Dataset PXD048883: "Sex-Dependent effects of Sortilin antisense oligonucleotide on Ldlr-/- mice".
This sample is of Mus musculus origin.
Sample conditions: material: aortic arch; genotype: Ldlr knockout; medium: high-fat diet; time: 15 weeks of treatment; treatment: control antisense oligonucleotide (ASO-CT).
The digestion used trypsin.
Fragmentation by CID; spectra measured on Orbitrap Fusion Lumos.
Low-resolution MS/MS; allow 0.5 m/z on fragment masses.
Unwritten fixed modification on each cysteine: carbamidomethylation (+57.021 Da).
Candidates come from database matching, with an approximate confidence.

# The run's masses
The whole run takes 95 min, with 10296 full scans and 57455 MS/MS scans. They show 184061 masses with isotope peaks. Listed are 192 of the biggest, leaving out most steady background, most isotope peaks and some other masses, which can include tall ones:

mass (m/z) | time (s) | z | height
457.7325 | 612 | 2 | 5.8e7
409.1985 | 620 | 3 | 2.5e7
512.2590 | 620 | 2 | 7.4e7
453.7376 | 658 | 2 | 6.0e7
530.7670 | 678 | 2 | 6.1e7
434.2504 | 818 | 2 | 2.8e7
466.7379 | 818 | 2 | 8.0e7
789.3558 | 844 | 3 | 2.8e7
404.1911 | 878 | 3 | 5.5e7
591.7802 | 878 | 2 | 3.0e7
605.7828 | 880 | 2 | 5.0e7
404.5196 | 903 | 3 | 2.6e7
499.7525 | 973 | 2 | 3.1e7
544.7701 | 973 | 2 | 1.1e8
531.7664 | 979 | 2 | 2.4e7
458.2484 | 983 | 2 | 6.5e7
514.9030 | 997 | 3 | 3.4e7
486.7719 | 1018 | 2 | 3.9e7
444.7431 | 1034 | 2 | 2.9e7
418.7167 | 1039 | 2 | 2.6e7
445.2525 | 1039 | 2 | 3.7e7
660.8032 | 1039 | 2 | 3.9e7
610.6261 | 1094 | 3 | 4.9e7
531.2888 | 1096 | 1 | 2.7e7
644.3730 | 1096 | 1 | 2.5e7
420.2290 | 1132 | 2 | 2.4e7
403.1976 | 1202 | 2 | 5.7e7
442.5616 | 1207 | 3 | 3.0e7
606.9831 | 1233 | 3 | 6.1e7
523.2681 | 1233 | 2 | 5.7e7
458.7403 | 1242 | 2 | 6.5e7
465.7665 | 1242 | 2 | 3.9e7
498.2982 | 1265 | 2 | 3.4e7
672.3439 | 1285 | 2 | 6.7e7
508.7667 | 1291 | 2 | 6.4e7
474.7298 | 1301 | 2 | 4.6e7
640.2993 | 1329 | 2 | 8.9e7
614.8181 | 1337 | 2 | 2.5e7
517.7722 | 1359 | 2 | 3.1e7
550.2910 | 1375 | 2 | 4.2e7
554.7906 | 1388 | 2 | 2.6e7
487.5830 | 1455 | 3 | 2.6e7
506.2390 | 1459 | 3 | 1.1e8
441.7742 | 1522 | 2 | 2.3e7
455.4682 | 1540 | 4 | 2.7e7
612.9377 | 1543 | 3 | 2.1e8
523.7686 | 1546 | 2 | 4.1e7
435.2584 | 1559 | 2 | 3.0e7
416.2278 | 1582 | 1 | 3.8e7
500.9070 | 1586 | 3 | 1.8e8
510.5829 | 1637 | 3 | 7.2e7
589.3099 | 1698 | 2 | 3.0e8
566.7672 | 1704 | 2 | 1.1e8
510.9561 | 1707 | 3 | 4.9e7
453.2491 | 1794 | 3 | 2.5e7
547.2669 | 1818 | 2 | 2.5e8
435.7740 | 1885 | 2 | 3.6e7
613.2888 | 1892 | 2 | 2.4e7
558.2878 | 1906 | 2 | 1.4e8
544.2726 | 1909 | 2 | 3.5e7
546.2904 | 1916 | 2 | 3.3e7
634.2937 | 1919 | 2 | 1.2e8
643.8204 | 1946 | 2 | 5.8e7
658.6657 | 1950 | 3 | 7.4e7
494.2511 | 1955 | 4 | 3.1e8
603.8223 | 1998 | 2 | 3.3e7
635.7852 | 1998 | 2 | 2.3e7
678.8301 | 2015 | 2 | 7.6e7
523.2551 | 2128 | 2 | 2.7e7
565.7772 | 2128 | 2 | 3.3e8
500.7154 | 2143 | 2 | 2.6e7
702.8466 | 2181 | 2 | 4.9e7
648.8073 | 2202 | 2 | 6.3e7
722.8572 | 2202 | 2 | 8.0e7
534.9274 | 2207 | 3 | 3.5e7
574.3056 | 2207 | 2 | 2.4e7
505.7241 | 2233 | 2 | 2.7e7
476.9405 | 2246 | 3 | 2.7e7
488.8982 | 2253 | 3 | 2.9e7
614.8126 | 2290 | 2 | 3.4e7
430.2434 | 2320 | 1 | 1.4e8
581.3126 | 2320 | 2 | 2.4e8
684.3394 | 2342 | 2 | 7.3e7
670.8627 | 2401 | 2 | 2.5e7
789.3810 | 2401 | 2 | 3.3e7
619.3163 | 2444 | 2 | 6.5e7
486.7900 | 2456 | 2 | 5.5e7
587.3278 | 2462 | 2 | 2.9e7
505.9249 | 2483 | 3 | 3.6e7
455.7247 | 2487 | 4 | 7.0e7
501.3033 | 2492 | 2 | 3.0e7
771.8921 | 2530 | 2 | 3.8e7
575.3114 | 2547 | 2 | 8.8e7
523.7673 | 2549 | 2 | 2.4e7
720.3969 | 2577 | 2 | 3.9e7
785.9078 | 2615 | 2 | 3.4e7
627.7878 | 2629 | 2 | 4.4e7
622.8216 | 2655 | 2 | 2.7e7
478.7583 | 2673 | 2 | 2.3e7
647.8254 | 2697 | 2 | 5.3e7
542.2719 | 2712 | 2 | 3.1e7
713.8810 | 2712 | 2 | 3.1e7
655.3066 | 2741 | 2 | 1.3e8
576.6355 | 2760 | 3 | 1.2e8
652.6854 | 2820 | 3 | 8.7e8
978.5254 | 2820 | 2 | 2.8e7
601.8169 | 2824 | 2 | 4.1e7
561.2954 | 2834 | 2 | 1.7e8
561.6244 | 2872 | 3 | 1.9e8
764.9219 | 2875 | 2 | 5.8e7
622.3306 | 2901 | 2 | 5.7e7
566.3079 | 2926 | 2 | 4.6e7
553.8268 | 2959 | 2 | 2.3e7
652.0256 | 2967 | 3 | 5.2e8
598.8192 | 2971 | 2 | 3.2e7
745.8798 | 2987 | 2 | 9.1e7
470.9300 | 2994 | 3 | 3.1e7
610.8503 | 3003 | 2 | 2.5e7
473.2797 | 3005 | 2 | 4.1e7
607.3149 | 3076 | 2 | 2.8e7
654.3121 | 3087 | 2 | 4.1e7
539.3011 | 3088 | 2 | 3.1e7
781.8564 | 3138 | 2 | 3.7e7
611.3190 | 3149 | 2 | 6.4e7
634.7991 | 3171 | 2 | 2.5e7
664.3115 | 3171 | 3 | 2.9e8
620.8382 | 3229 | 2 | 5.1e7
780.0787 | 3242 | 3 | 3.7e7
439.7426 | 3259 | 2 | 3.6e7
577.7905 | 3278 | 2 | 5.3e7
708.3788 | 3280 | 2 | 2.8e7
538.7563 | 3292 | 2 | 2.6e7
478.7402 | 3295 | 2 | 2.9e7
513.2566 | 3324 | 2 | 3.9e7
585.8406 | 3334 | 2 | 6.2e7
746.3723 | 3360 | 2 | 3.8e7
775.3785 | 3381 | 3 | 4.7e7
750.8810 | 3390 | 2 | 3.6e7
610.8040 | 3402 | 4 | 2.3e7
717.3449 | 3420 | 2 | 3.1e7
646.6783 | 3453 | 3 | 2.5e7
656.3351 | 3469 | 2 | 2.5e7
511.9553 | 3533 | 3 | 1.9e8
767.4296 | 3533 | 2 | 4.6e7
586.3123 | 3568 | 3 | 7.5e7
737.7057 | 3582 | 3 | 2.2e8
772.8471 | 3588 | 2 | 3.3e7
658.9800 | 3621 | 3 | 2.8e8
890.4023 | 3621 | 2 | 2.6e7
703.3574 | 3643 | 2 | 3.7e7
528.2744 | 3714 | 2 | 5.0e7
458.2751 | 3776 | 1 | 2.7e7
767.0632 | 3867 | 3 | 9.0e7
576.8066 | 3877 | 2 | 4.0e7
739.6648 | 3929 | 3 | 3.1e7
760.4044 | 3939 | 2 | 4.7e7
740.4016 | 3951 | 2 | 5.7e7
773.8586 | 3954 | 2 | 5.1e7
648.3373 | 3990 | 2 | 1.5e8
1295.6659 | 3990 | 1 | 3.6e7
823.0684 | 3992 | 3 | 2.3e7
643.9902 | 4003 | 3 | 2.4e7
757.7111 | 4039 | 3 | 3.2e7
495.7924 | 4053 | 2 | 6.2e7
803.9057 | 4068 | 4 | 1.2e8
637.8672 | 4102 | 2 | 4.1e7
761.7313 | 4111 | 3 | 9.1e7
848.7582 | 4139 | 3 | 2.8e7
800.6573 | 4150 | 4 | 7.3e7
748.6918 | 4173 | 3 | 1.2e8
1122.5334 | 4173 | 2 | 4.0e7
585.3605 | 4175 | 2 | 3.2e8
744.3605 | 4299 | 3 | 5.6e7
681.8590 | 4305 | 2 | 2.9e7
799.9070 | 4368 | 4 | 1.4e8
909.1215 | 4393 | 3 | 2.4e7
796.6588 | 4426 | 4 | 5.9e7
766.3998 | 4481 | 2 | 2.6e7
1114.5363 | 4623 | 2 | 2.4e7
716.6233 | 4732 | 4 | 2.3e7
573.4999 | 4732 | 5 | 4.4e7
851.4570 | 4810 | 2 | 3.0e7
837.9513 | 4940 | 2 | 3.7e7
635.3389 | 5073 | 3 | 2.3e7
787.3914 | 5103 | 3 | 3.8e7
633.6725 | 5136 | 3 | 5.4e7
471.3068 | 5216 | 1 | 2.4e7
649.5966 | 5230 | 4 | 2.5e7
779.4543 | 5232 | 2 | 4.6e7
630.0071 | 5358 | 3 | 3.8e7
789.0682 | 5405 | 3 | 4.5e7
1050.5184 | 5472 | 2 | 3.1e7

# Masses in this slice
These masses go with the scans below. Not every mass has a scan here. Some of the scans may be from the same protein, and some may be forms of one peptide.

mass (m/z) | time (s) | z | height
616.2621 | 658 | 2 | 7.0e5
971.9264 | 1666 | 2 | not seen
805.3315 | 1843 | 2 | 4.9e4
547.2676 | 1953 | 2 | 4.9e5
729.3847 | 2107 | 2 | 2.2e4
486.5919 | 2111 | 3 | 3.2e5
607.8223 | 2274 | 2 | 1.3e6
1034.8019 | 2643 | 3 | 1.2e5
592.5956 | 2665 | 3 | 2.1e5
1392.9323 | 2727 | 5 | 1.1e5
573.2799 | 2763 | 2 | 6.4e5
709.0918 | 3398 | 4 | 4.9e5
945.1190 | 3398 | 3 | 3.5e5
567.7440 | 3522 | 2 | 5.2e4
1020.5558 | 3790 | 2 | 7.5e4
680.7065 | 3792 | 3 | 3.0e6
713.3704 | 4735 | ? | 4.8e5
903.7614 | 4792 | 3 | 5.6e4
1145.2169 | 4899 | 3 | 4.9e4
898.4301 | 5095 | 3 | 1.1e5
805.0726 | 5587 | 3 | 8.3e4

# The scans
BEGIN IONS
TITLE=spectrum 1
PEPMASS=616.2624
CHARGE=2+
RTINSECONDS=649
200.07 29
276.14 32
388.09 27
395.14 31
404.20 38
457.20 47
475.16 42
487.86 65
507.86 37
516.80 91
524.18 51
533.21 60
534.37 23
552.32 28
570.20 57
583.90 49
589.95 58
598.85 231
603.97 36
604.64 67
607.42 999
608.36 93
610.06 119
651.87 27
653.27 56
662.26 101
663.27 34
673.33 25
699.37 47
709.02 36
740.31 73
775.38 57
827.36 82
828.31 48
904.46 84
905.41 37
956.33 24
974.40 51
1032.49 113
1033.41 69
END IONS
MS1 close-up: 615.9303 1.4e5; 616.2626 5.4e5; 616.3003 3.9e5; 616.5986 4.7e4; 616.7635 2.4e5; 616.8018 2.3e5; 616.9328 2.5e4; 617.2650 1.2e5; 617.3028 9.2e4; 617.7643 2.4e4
Peptide matches:
1) QEFSSEEM(+15.99)TK 99%
From: Vascular cell adhesion protein 1 (Vcam1, P29533)
Peak annotations: 388.09 (b3-NH3+), 395.14 (y3+), 475.16 (b4-NH3+), 487.86 (y8++), 524.18 (y4+), 552.32 (y9++), 607.42 (precursor-H2O++), 653.27 (y5+), 740.31 (y6+), 827.36 (y7+), 828.31 (y7+ isotope), 974.40 (y8+)

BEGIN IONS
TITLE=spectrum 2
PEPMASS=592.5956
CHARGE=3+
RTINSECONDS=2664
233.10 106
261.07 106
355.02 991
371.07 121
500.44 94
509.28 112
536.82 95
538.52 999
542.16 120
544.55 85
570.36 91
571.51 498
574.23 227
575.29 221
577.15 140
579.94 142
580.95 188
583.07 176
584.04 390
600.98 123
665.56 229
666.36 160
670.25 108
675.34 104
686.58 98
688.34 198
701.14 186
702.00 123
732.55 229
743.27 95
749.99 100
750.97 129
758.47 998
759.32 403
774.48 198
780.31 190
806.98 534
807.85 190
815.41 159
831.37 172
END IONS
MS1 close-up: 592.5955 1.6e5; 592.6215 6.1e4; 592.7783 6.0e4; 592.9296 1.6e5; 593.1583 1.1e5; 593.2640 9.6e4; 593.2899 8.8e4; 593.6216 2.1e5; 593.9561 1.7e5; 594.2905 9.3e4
Peptide matches:
1) YPNAELAWCQ(+0.98)EEHK 95%
From: 2-oxoglutarate dehydrogenase complex component E1 (Ogdh, Q60597)
Peak annotations: 233.10 (a2+), 261.07 (b2+), 509.28 (y7++), 538.52 (y13+++), 542.16 (y4+), 544.55 (b9-H2O++ or y8++), 670.25 (b6-H2O+), 688.34 (b6+), 758.47 (y12++), 806.98 (y13++), 815.41 (b13++), 831.37 (y6+)

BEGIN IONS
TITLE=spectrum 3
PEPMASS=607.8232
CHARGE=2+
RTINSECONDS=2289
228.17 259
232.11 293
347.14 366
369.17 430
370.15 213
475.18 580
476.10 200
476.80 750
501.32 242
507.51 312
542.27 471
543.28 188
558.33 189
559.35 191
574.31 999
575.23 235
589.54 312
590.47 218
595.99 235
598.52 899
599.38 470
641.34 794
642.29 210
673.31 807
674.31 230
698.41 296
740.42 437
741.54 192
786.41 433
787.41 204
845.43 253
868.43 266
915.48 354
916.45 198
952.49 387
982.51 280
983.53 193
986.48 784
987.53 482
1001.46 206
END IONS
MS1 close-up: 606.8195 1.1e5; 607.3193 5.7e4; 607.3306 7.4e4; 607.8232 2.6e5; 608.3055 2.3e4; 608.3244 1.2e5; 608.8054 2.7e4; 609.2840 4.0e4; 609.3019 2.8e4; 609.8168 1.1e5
Peptide matches:
1) AEVELVVQDGR 99%
From: a variant or close relative of Vascular cell adhesion protein 1 (Vcam1, P29533)
Peak annotations: 232.11 (y2+), 347.14 (y3+), 475.18 (y4+), 476.10 (y4+ isotope), 542.27 (b5+), 543.28 (b5+ isotope), 574.31 (y5+), 575.23 (y5+ isotope), 598.52 (precursor-H2O++), 641.34 (b6+), 642.29 (b6+ isotope), 673.31 (y6+), 674.31 (y6+ isotope), 740.42 (b7+), 741.54 (b7+ isotope), 786.41 (y7+), 787.41 (y7+ isotope), 868.43 (b8+), 915.48 (y8+), 916.45 (y8+ isotope)

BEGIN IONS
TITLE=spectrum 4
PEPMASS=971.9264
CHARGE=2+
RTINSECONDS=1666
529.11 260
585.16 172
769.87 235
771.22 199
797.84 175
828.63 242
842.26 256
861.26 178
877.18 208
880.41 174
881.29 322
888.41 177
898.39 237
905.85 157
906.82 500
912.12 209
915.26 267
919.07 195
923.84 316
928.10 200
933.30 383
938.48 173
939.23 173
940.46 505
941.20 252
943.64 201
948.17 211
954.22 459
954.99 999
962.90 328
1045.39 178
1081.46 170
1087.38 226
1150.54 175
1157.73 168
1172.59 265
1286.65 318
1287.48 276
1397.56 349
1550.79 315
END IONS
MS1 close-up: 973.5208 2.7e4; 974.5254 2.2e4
Peptide matches:
1) NATELQNSGM(+15.99)SEEELM(+15.99)K 90%
From: Peroxisomal biogenesis factor 19 (Pex19, Q8VCI5)
Peak annotations: 529.11 (b5+), 771.22 (b7+), 828.63 (y14++), 881.29 (y7+), 898.39 (b9-NH3+), 905.85 (y16-H2O++), 915.26 (b9+), 962.90 (precursor-H2O++), 1045.39 (b10-NH3+), 1172.59 (y10+), 1286.65 (y11+), 1287.48 (y11+ isotope)

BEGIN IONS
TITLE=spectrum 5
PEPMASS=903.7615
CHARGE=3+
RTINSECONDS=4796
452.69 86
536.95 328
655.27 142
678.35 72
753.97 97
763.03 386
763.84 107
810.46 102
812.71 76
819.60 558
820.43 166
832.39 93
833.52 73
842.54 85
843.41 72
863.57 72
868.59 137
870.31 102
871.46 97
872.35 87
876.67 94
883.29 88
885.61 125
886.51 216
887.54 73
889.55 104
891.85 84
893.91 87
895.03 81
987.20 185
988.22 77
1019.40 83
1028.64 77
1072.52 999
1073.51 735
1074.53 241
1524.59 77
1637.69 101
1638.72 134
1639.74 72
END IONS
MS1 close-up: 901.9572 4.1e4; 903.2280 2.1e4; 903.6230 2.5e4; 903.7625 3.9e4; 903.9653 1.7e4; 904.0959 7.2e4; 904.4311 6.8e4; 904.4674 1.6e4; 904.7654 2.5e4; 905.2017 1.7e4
Peptide matches:
1) LQEGGAVTM(+15.99)TCSSEGLPAPEIFWGR 60%
From: Vascular cell adhesion protein 1 (Vcam1, P29533), if the peptide is right
Peak annotations: 452.69 (y7++ or b9++), 536.95 (y9++), 655.27 (b7+), 678.35 (y5+), 753.97 (b15-H2O++), 763.03 (b15++), 810.46 (b16-H2O++), 819.60 (b16++), 886.51 (y7-H2O+ or b9-NH3+), 1019.40 (y18-NH3++ or y18-H2O++), 1072.52 (y9+), 1073.51 (y9+ isotope), 1524.59 (b15+), 1637.69 (b16+)

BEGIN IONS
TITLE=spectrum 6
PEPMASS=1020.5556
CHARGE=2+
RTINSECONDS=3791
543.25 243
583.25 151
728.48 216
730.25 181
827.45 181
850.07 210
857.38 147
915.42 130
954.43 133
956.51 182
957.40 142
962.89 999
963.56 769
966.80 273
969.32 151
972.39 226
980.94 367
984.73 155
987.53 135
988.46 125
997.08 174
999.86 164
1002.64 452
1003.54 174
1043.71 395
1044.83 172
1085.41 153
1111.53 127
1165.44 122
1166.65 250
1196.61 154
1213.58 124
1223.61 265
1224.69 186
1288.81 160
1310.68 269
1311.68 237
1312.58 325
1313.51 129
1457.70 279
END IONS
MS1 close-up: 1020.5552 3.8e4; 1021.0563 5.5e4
Peptide matches:
1) DPEIQFSGPLEVGKPVTVK 99%
From: Vascular cell adhesion protein 1 (Vcam1, P29533)
Peak annotations: 543.25 (y5+), 583.25 (b5+), 728.48 (y7+), 730.25 (b6+), 827.45 (y8+), 850.07 (y16++), 857.38 (b8-NH3+), 956.51 (y9+), 957.40 (y9+ isotope), 962.89 (y18++), 1166.65 (y11+), 1213.58 (b11+), 1223.61 (y12+), 1224.69 (y12+ isotope), 1310.68 (y13+), 1311.68 (y13+ isotope), 1312.58 (b12+), 1313.51 (b12+ isotope), 1457.70 (y14+)

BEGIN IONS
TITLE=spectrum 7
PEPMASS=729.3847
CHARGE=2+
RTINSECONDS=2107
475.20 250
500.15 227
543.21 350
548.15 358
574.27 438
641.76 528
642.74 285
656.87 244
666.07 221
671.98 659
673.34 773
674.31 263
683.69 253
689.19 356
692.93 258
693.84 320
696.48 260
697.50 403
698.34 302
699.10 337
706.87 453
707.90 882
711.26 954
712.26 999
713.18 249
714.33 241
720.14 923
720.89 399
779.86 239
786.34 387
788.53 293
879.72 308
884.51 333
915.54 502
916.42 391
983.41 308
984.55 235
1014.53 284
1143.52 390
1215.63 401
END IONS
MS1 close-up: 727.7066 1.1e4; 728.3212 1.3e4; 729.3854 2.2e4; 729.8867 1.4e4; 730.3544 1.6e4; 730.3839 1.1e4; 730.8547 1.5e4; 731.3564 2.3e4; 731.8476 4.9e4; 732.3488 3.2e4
Against scan 3, the neutral mass is about 243.12 Da heavier. The peaks in common include that scan's y4+, y5+, y6+, y7+ and y8+. Moved by the same mass: that scan's b6+ to 884.51 (b8+ here), b7+ to 983.41 (b9+ here).
Peptide matches:
1) DKAEVELVVQDGR 99%
From: a variant or close relative of Vascular cell adhesion protein 1 (Vcam1, P29533)
Peak annotations: 475.20 (y4+), 543.21 (b5+), 574.27 (y5+), 671.98 (y12++), 673.34 (y6+), 674.31 (y6+ isotope), 720.14 (precursor-H2O++), 786.34 (y7+), 884.51 (b8+), 915.54 (y8+), 983.41 (b9+), 984.55 (b9+ isotope), 1014.53 (y9+), 1143.52 (y10+)

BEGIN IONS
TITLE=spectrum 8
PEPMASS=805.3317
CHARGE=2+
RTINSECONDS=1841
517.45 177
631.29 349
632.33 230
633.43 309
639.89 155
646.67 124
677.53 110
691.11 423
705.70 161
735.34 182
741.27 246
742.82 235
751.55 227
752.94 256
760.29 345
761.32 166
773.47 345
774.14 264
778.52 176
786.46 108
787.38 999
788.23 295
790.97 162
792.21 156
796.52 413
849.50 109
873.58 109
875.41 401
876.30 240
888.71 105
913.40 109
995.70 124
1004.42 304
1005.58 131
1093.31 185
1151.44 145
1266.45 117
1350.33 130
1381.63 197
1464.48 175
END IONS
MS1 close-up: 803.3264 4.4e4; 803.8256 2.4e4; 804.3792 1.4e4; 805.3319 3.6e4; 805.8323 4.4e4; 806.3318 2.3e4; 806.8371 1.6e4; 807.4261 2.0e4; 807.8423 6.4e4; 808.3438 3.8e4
Peptide matches:
1) DLDDM(+15.99)EDENEQLK 99%
From: PRKC apoptosis WT1 regulator protein (Pawr, Q925B0)
Peak annotations: 517.45 (y4+), 631.29 (y5+), 691.11 (y11++), 735.34 (b6+), 760.29 (y6+), 761.32 (y6+ isotope), 796.52 (precursor-H2O++), 875.41 (y7+), 876.30 (y7+ isotope), 1004.42 (y8+), 1005.58 (y8+ isotope), 1093.31 (b9+), 1151.44 (y9+), 1266.45 (y10+), 1350.33 (b11+), 1381.63 (y11+)

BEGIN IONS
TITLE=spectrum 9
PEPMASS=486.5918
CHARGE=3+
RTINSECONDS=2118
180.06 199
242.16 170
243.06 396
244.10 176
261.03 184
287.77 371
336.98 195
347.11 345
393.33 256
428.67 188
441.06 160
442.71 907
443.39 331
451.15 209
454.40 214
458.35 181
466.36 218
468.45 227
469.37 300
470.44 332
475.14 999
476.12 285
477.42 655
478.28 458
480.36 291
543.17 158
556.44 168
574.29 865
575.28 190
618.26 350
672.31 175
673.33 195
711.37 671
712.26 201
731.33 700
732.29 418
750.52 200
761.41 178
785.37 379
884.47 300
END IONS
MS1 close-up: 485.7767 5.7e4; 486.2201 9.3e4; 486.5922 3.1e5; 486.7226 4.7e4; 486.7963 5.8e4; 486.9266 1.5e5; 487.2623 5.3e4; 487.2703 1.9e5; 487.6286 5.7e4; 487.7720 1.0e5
The same neutral mass as scan 7, at another charge and at about the same time. The peaks in common include that scan's b5+, b8+, y4+, y5+ and y6+.
Peptide matches:
1) DKAEVELVVQDGR 99%
From: a variant or close relative of Vascular cell adhesion protein 1 (Vcam1, P29533)
Peak annotations: 287.77 (y5++), 336.98 (b6++ or y6++), 347.11 (y3+), 393.33 (b7++), 442.71 (b8++), 458.35 (y8++), 475.14 (y4+), 476.12 (y4+ isotope), 543.17 (b5+), 556.44 (b10++), 574.29 (y5+), 575.28 (y5+ isotope), 672.31 (b6+), 673.33 (y6+), 785.37 (b7+), 884.47 (b8+)

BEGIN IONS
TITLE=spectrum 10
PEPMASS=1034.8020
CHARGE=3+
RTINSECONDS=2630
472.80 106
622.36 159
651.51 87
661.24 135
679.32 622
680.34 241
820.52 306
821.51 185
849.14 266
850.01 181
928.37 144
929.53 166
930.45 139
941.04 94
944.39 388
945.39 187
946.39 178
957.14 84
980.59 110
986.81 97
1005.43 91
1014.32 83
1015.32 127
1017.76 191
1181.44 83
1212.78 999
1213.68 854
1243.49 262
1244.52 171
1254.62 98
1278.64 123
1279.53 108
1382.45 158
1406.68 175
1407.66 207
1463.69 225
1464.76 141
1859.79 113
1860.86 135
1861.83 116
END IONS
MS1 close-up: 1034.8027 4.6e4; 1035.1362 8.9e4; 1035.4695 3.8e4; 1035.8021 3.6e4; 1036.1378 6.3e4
Peptide matches:
1) GLP(+15.99)GPP(+15.99)GAP(+15.99)GPQGFQGPP(+15.99)GEP(+15.99)GEP(+15.99)GGSGPM(+15.99)GPR 30%
From: Collagen alpha-1(I) chain (Col1a1, P11087), if the peptide is right
Peak annotations: 472.80 (y10++), 622.36 (y13++), 661.24 (b8-H2O+), 679.32 (b8+), 680.34 (b8+ isotope), 820.52 (y17++), 849.14 (y18++), 928.37 (b11-H2O+), 944.39 (y10+), 945.39 (y10+ isotope), 986.81 (b21++ or y20++), 1015.32 (b22++ or y21++), 1212.78 (y25++), 1243.49 (y13+), 1244.52 (y13+ isotope), 1278.64 (b14+), 1279.53 (b14+ isotope), 1406.68 (b15+), 1463.69 (b16+), 1859.79 (b20+), 1860.86 (b20+ isotope)

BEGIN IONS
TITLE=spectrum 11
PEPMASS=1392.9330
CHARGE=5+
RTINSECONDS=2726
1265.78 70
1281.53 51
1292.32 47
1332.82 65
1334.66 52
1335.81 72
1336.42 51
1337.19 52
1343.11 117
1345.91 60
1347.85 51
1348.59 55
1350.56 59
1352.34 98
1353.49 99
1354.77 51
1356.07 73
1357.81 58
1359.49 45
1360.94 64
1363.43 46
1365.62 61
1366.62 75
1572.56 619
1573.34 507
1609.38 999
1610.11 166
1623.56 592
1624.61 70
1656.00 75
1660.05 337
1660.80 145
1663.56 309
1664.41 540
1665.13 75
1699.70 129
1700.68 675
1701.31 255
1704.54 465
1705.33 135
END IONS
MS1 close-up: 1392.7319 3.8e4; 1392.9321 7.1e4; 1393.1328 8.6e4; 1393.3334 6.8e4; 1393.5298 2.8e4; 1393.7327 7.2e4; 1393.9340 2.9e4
Peptide matches: no peptide assigned

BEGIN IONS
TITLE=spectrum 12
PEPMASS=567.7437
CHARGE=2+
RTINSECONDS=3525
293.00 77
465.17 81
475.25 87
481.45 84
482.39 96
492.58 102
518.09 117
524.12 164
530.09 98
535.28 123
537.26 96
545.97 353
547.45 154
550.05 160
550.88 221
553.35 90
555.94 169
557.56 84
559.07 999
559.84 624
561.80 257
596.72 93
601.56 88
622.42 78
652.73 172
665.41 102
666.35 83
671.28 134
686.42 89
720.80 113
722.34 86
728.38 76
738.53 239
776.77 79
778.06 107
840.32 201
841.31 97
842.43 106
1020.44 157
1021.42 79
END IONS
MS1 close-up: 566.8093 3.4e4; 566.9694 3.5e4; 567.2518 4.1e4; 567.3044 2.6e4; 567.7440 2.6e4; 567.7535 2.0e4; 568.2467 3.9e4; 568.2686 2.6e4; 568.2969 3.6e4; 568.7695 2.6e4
Peptide matches: unknown

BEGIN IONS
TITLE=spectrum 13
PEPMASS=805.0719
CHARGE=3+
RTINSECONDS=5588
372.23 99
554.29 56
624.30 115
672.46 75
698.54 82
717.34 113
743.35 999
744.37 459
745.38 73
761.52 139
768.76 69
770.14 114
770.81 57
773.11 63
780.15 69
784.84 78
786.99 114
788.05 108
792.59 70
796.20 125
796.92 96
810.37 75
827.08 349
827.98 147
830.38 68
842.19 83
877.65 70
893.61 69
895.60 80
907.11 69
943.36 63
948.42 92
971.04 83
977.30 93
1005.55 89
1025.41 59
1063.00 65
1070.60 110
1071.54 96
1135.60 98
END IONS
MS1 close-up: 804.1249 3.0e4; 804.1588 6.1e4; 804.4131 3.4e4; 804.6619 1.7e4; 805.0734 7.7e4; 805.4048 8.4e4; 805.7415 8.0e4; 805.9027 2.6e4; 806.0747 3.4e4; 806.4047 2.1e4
Peptide matches:
1) IFEAYWFLGQAGSSIPSTWPR 90%
From: 5'-3' exonuclease PLD3 (Pld3, O35405)
Peak annotations: 372.23 (b3-H2O+ or y6++), 624.30 (b5+), 672.46 (y13++), 743.35 (y6+), 744.37 (y6+ isotope), 810.37 (b6+), 827.08 (b15-H2O++), 895.60 (y16++), 943.36 (y8+), 977.30 (y17++), 1070.60 (b8+)

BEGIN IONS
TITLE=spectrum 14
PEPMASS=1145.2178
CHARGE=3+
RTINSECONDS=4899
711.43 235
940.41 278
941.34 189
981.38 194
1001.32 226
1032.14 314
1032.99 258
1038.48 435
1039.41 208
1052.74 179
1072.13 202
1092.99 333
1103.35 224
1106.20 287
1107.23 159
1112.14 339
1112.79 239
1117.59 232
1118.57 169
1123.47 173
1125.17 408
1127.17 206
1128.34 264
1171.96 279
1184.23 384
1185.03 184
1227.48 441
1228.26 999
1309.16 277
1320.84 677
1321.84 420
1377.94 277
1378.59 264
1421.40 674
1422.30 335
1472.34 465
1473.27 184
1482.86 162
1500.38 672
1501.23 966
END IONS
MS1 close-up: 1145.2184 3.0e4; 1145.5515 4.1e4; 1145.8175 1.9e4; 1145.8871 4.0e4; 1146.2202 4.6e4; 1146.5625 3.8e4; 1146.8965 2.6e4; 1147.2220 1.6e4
Peptide matches:
1) ASYIGTSNWSGSYFTETAGTSLLVTQN(+0.98)GHGGLR 40%
From: 5'-3' exonuclease PLD3 (Pld3, O35405), if the peptide is right
Peak annotations: 711.43 (y7+), 940.41 (y9+), 941.34 (y9+ isotope), 1038.48 (y30+++), 1112.14 (y21++), 1184.23 (y23++), 1227.48 (y24++), 1320.84 (y25++), 1377.94 (y26++), 1421.40 (y27++), 1500.38 (y29++)

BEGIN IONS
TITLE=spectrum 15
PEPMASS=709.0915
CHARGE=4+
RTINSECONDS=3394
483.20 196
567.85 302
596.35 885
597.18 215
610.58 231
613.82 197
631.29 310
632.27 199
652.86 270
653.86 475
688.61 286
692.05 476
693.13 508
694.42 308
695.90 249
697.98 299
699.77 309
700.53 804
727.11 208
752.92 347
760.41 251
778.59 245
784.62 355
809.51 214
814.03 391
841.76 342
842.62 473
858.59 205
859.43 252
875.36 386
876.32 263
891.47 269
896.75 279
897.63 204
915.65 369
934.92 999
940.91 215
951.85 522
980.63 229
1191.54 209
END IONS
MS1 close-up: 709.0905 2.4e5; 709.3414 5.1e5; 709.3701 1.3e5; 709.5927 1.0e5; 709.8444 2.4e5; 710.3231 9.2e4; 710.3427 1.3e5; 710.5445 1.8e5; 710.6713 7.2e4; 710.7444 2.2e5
Against scan 8, this peptide measures about 1223.69 Da heavier. Recurring here: that scan's y5+, y6+ and y7+.
Peptide matches:
1) LKEEIDLLNRDLDDM(+15.99)EDENEQLK 99%
From: PRKC apoptosis WT1 regulator protein (Pawr, Q925B0)
Peak annotations: 483.20 (b4-NH3+), 631.29 (y5+), 653.86 (b16+++), 692.05 (b17+++), 727.11 (b12++), 760.41 (y6+), 784.62 (b13++), 841.76 (b14++), 875.36 (y7+), 876.32 (y7+ isotope), 896.75 (b22+++), 915.65 (b15++)

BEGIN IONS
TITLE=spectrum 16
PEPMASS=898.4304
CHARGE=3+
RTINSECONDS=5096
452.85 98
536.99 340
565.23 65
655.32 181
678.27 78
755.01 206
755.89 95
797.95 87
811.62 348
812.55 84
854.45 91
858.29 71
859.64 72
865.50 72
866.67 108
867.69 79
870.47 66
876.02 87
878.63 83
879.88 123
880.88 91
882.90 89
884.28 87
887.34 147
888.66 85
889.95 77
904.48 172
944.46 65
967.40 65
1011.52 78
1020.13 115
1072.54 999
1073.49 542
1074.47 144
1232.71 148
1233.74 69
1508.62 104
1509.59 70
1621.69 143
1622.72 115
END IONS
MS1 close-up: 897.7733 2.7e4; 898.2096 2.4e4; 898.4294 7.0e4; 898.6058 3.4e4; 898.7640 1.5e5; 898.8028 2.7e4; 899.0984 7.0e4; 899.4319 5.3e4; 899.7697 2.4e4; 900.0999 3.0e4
Peptide matches:
1) LQEGGAVTMTCSSEGLPAPEIFWGR 90%
From: Vascular cell adhesion protein 1 (Vcam1, P29533)
Peak annotations: 452.85 (y7++), 536.99 (y9++), 565.23 (y4+), 655.32 (b7+), 678.27 (y5+), 755.01 (b15++), 811.62 (b16++), 870.47 (b9-NH3+), 887.34 (b9+), 904.48 (y7+), 1020.13 (y18++), 1072.54 (y9+), 1073.49 (y9+ isotope), 1508.62 (b15+), 1509.59 (b15+ isotope), 1621.69 (b16+), 1622.72 (b16+ isotope)

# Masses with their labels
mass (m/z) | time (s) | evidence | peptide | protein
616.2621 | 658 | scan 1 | QEFSSEEM(+15.99)TK | Vcam1
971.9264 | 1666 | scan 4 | NATELQNSGM(+15.99)SEEELM(+15.99)K | Pex19
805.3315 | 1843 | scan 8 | DLDDM(+15.99)EDENEQLK | Pawr
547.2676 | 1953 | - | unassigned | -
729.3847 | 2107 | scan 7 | DKAEVELVVQDGR | a variant or close relative of Vcam1
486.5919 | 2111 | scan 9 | DKAEVELVVQDGR | a variant or close relative of Vcam1
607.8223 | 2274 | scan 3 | AEVELVVQDGR | a variant or close relative of Vcam1
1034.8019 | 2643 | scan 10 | GLP(+15.99)GPP(+15.99)GAP(+15.99)GPQGFQGPP(+15.99)GEP(+15.99)GEP(+15.99)GGSGPM(+15.99)GPR (only a guess) | Col1a1, if the peptide is right
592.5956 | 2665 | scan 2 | YPNAELAWCQ(+0.98)EEHK | Ogdh
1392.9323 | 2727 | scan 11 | unassigned | -
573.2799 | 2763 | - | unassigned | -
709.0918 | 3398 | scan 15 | LKEEIDLLNRDLDDM(+15.99)EDENEQLK | Pawr
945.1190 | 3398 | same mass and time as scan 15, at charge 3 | LKEEIDLLNRDLDDM(+15.99)EDENEQLK | Pawr
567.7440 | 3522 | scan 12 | unassigned | -
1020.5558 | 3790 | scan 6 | DPEIQFSGPLEVGKPVTVK | Vcam1
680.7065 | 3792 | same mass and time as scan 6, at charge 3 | DPEIQFSGPLEVGKPVTVK | Vcam1
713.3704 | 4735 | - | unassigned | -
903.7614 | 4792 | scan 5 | LQEGGAVTM(+15.99)TCSSEGLPAPEIFWGR (uncertain) | Vcam1, if the peptide is right
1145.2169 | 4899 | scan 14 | ASYIGTSNWSGSYFTETAGTSLLVTQN(+0.98)GHGGLR (only a guess) | Pld3, if the peptide is right
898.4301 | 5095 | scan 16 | LQEGGAVTMTCSSEGLPAPEIFWGR | Vcam1
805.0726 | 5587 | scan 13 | IFEAYWFLGQAGSSIPSTWPR | Pld3

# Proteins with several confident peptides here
- Scans 1, 3, 6, 7, 9 and 16: 5 peptides of Vascular cell adhesion protein 1 (Vcam1, P29533) or of its close relatives. Scan 5 may belong here too.
- Scans 8 and 15: 2 peptides of PRKC apoptosis WT1 regulator protein (Pawr, Q925B0). These scans cover residues 296-318 of its 333 residues.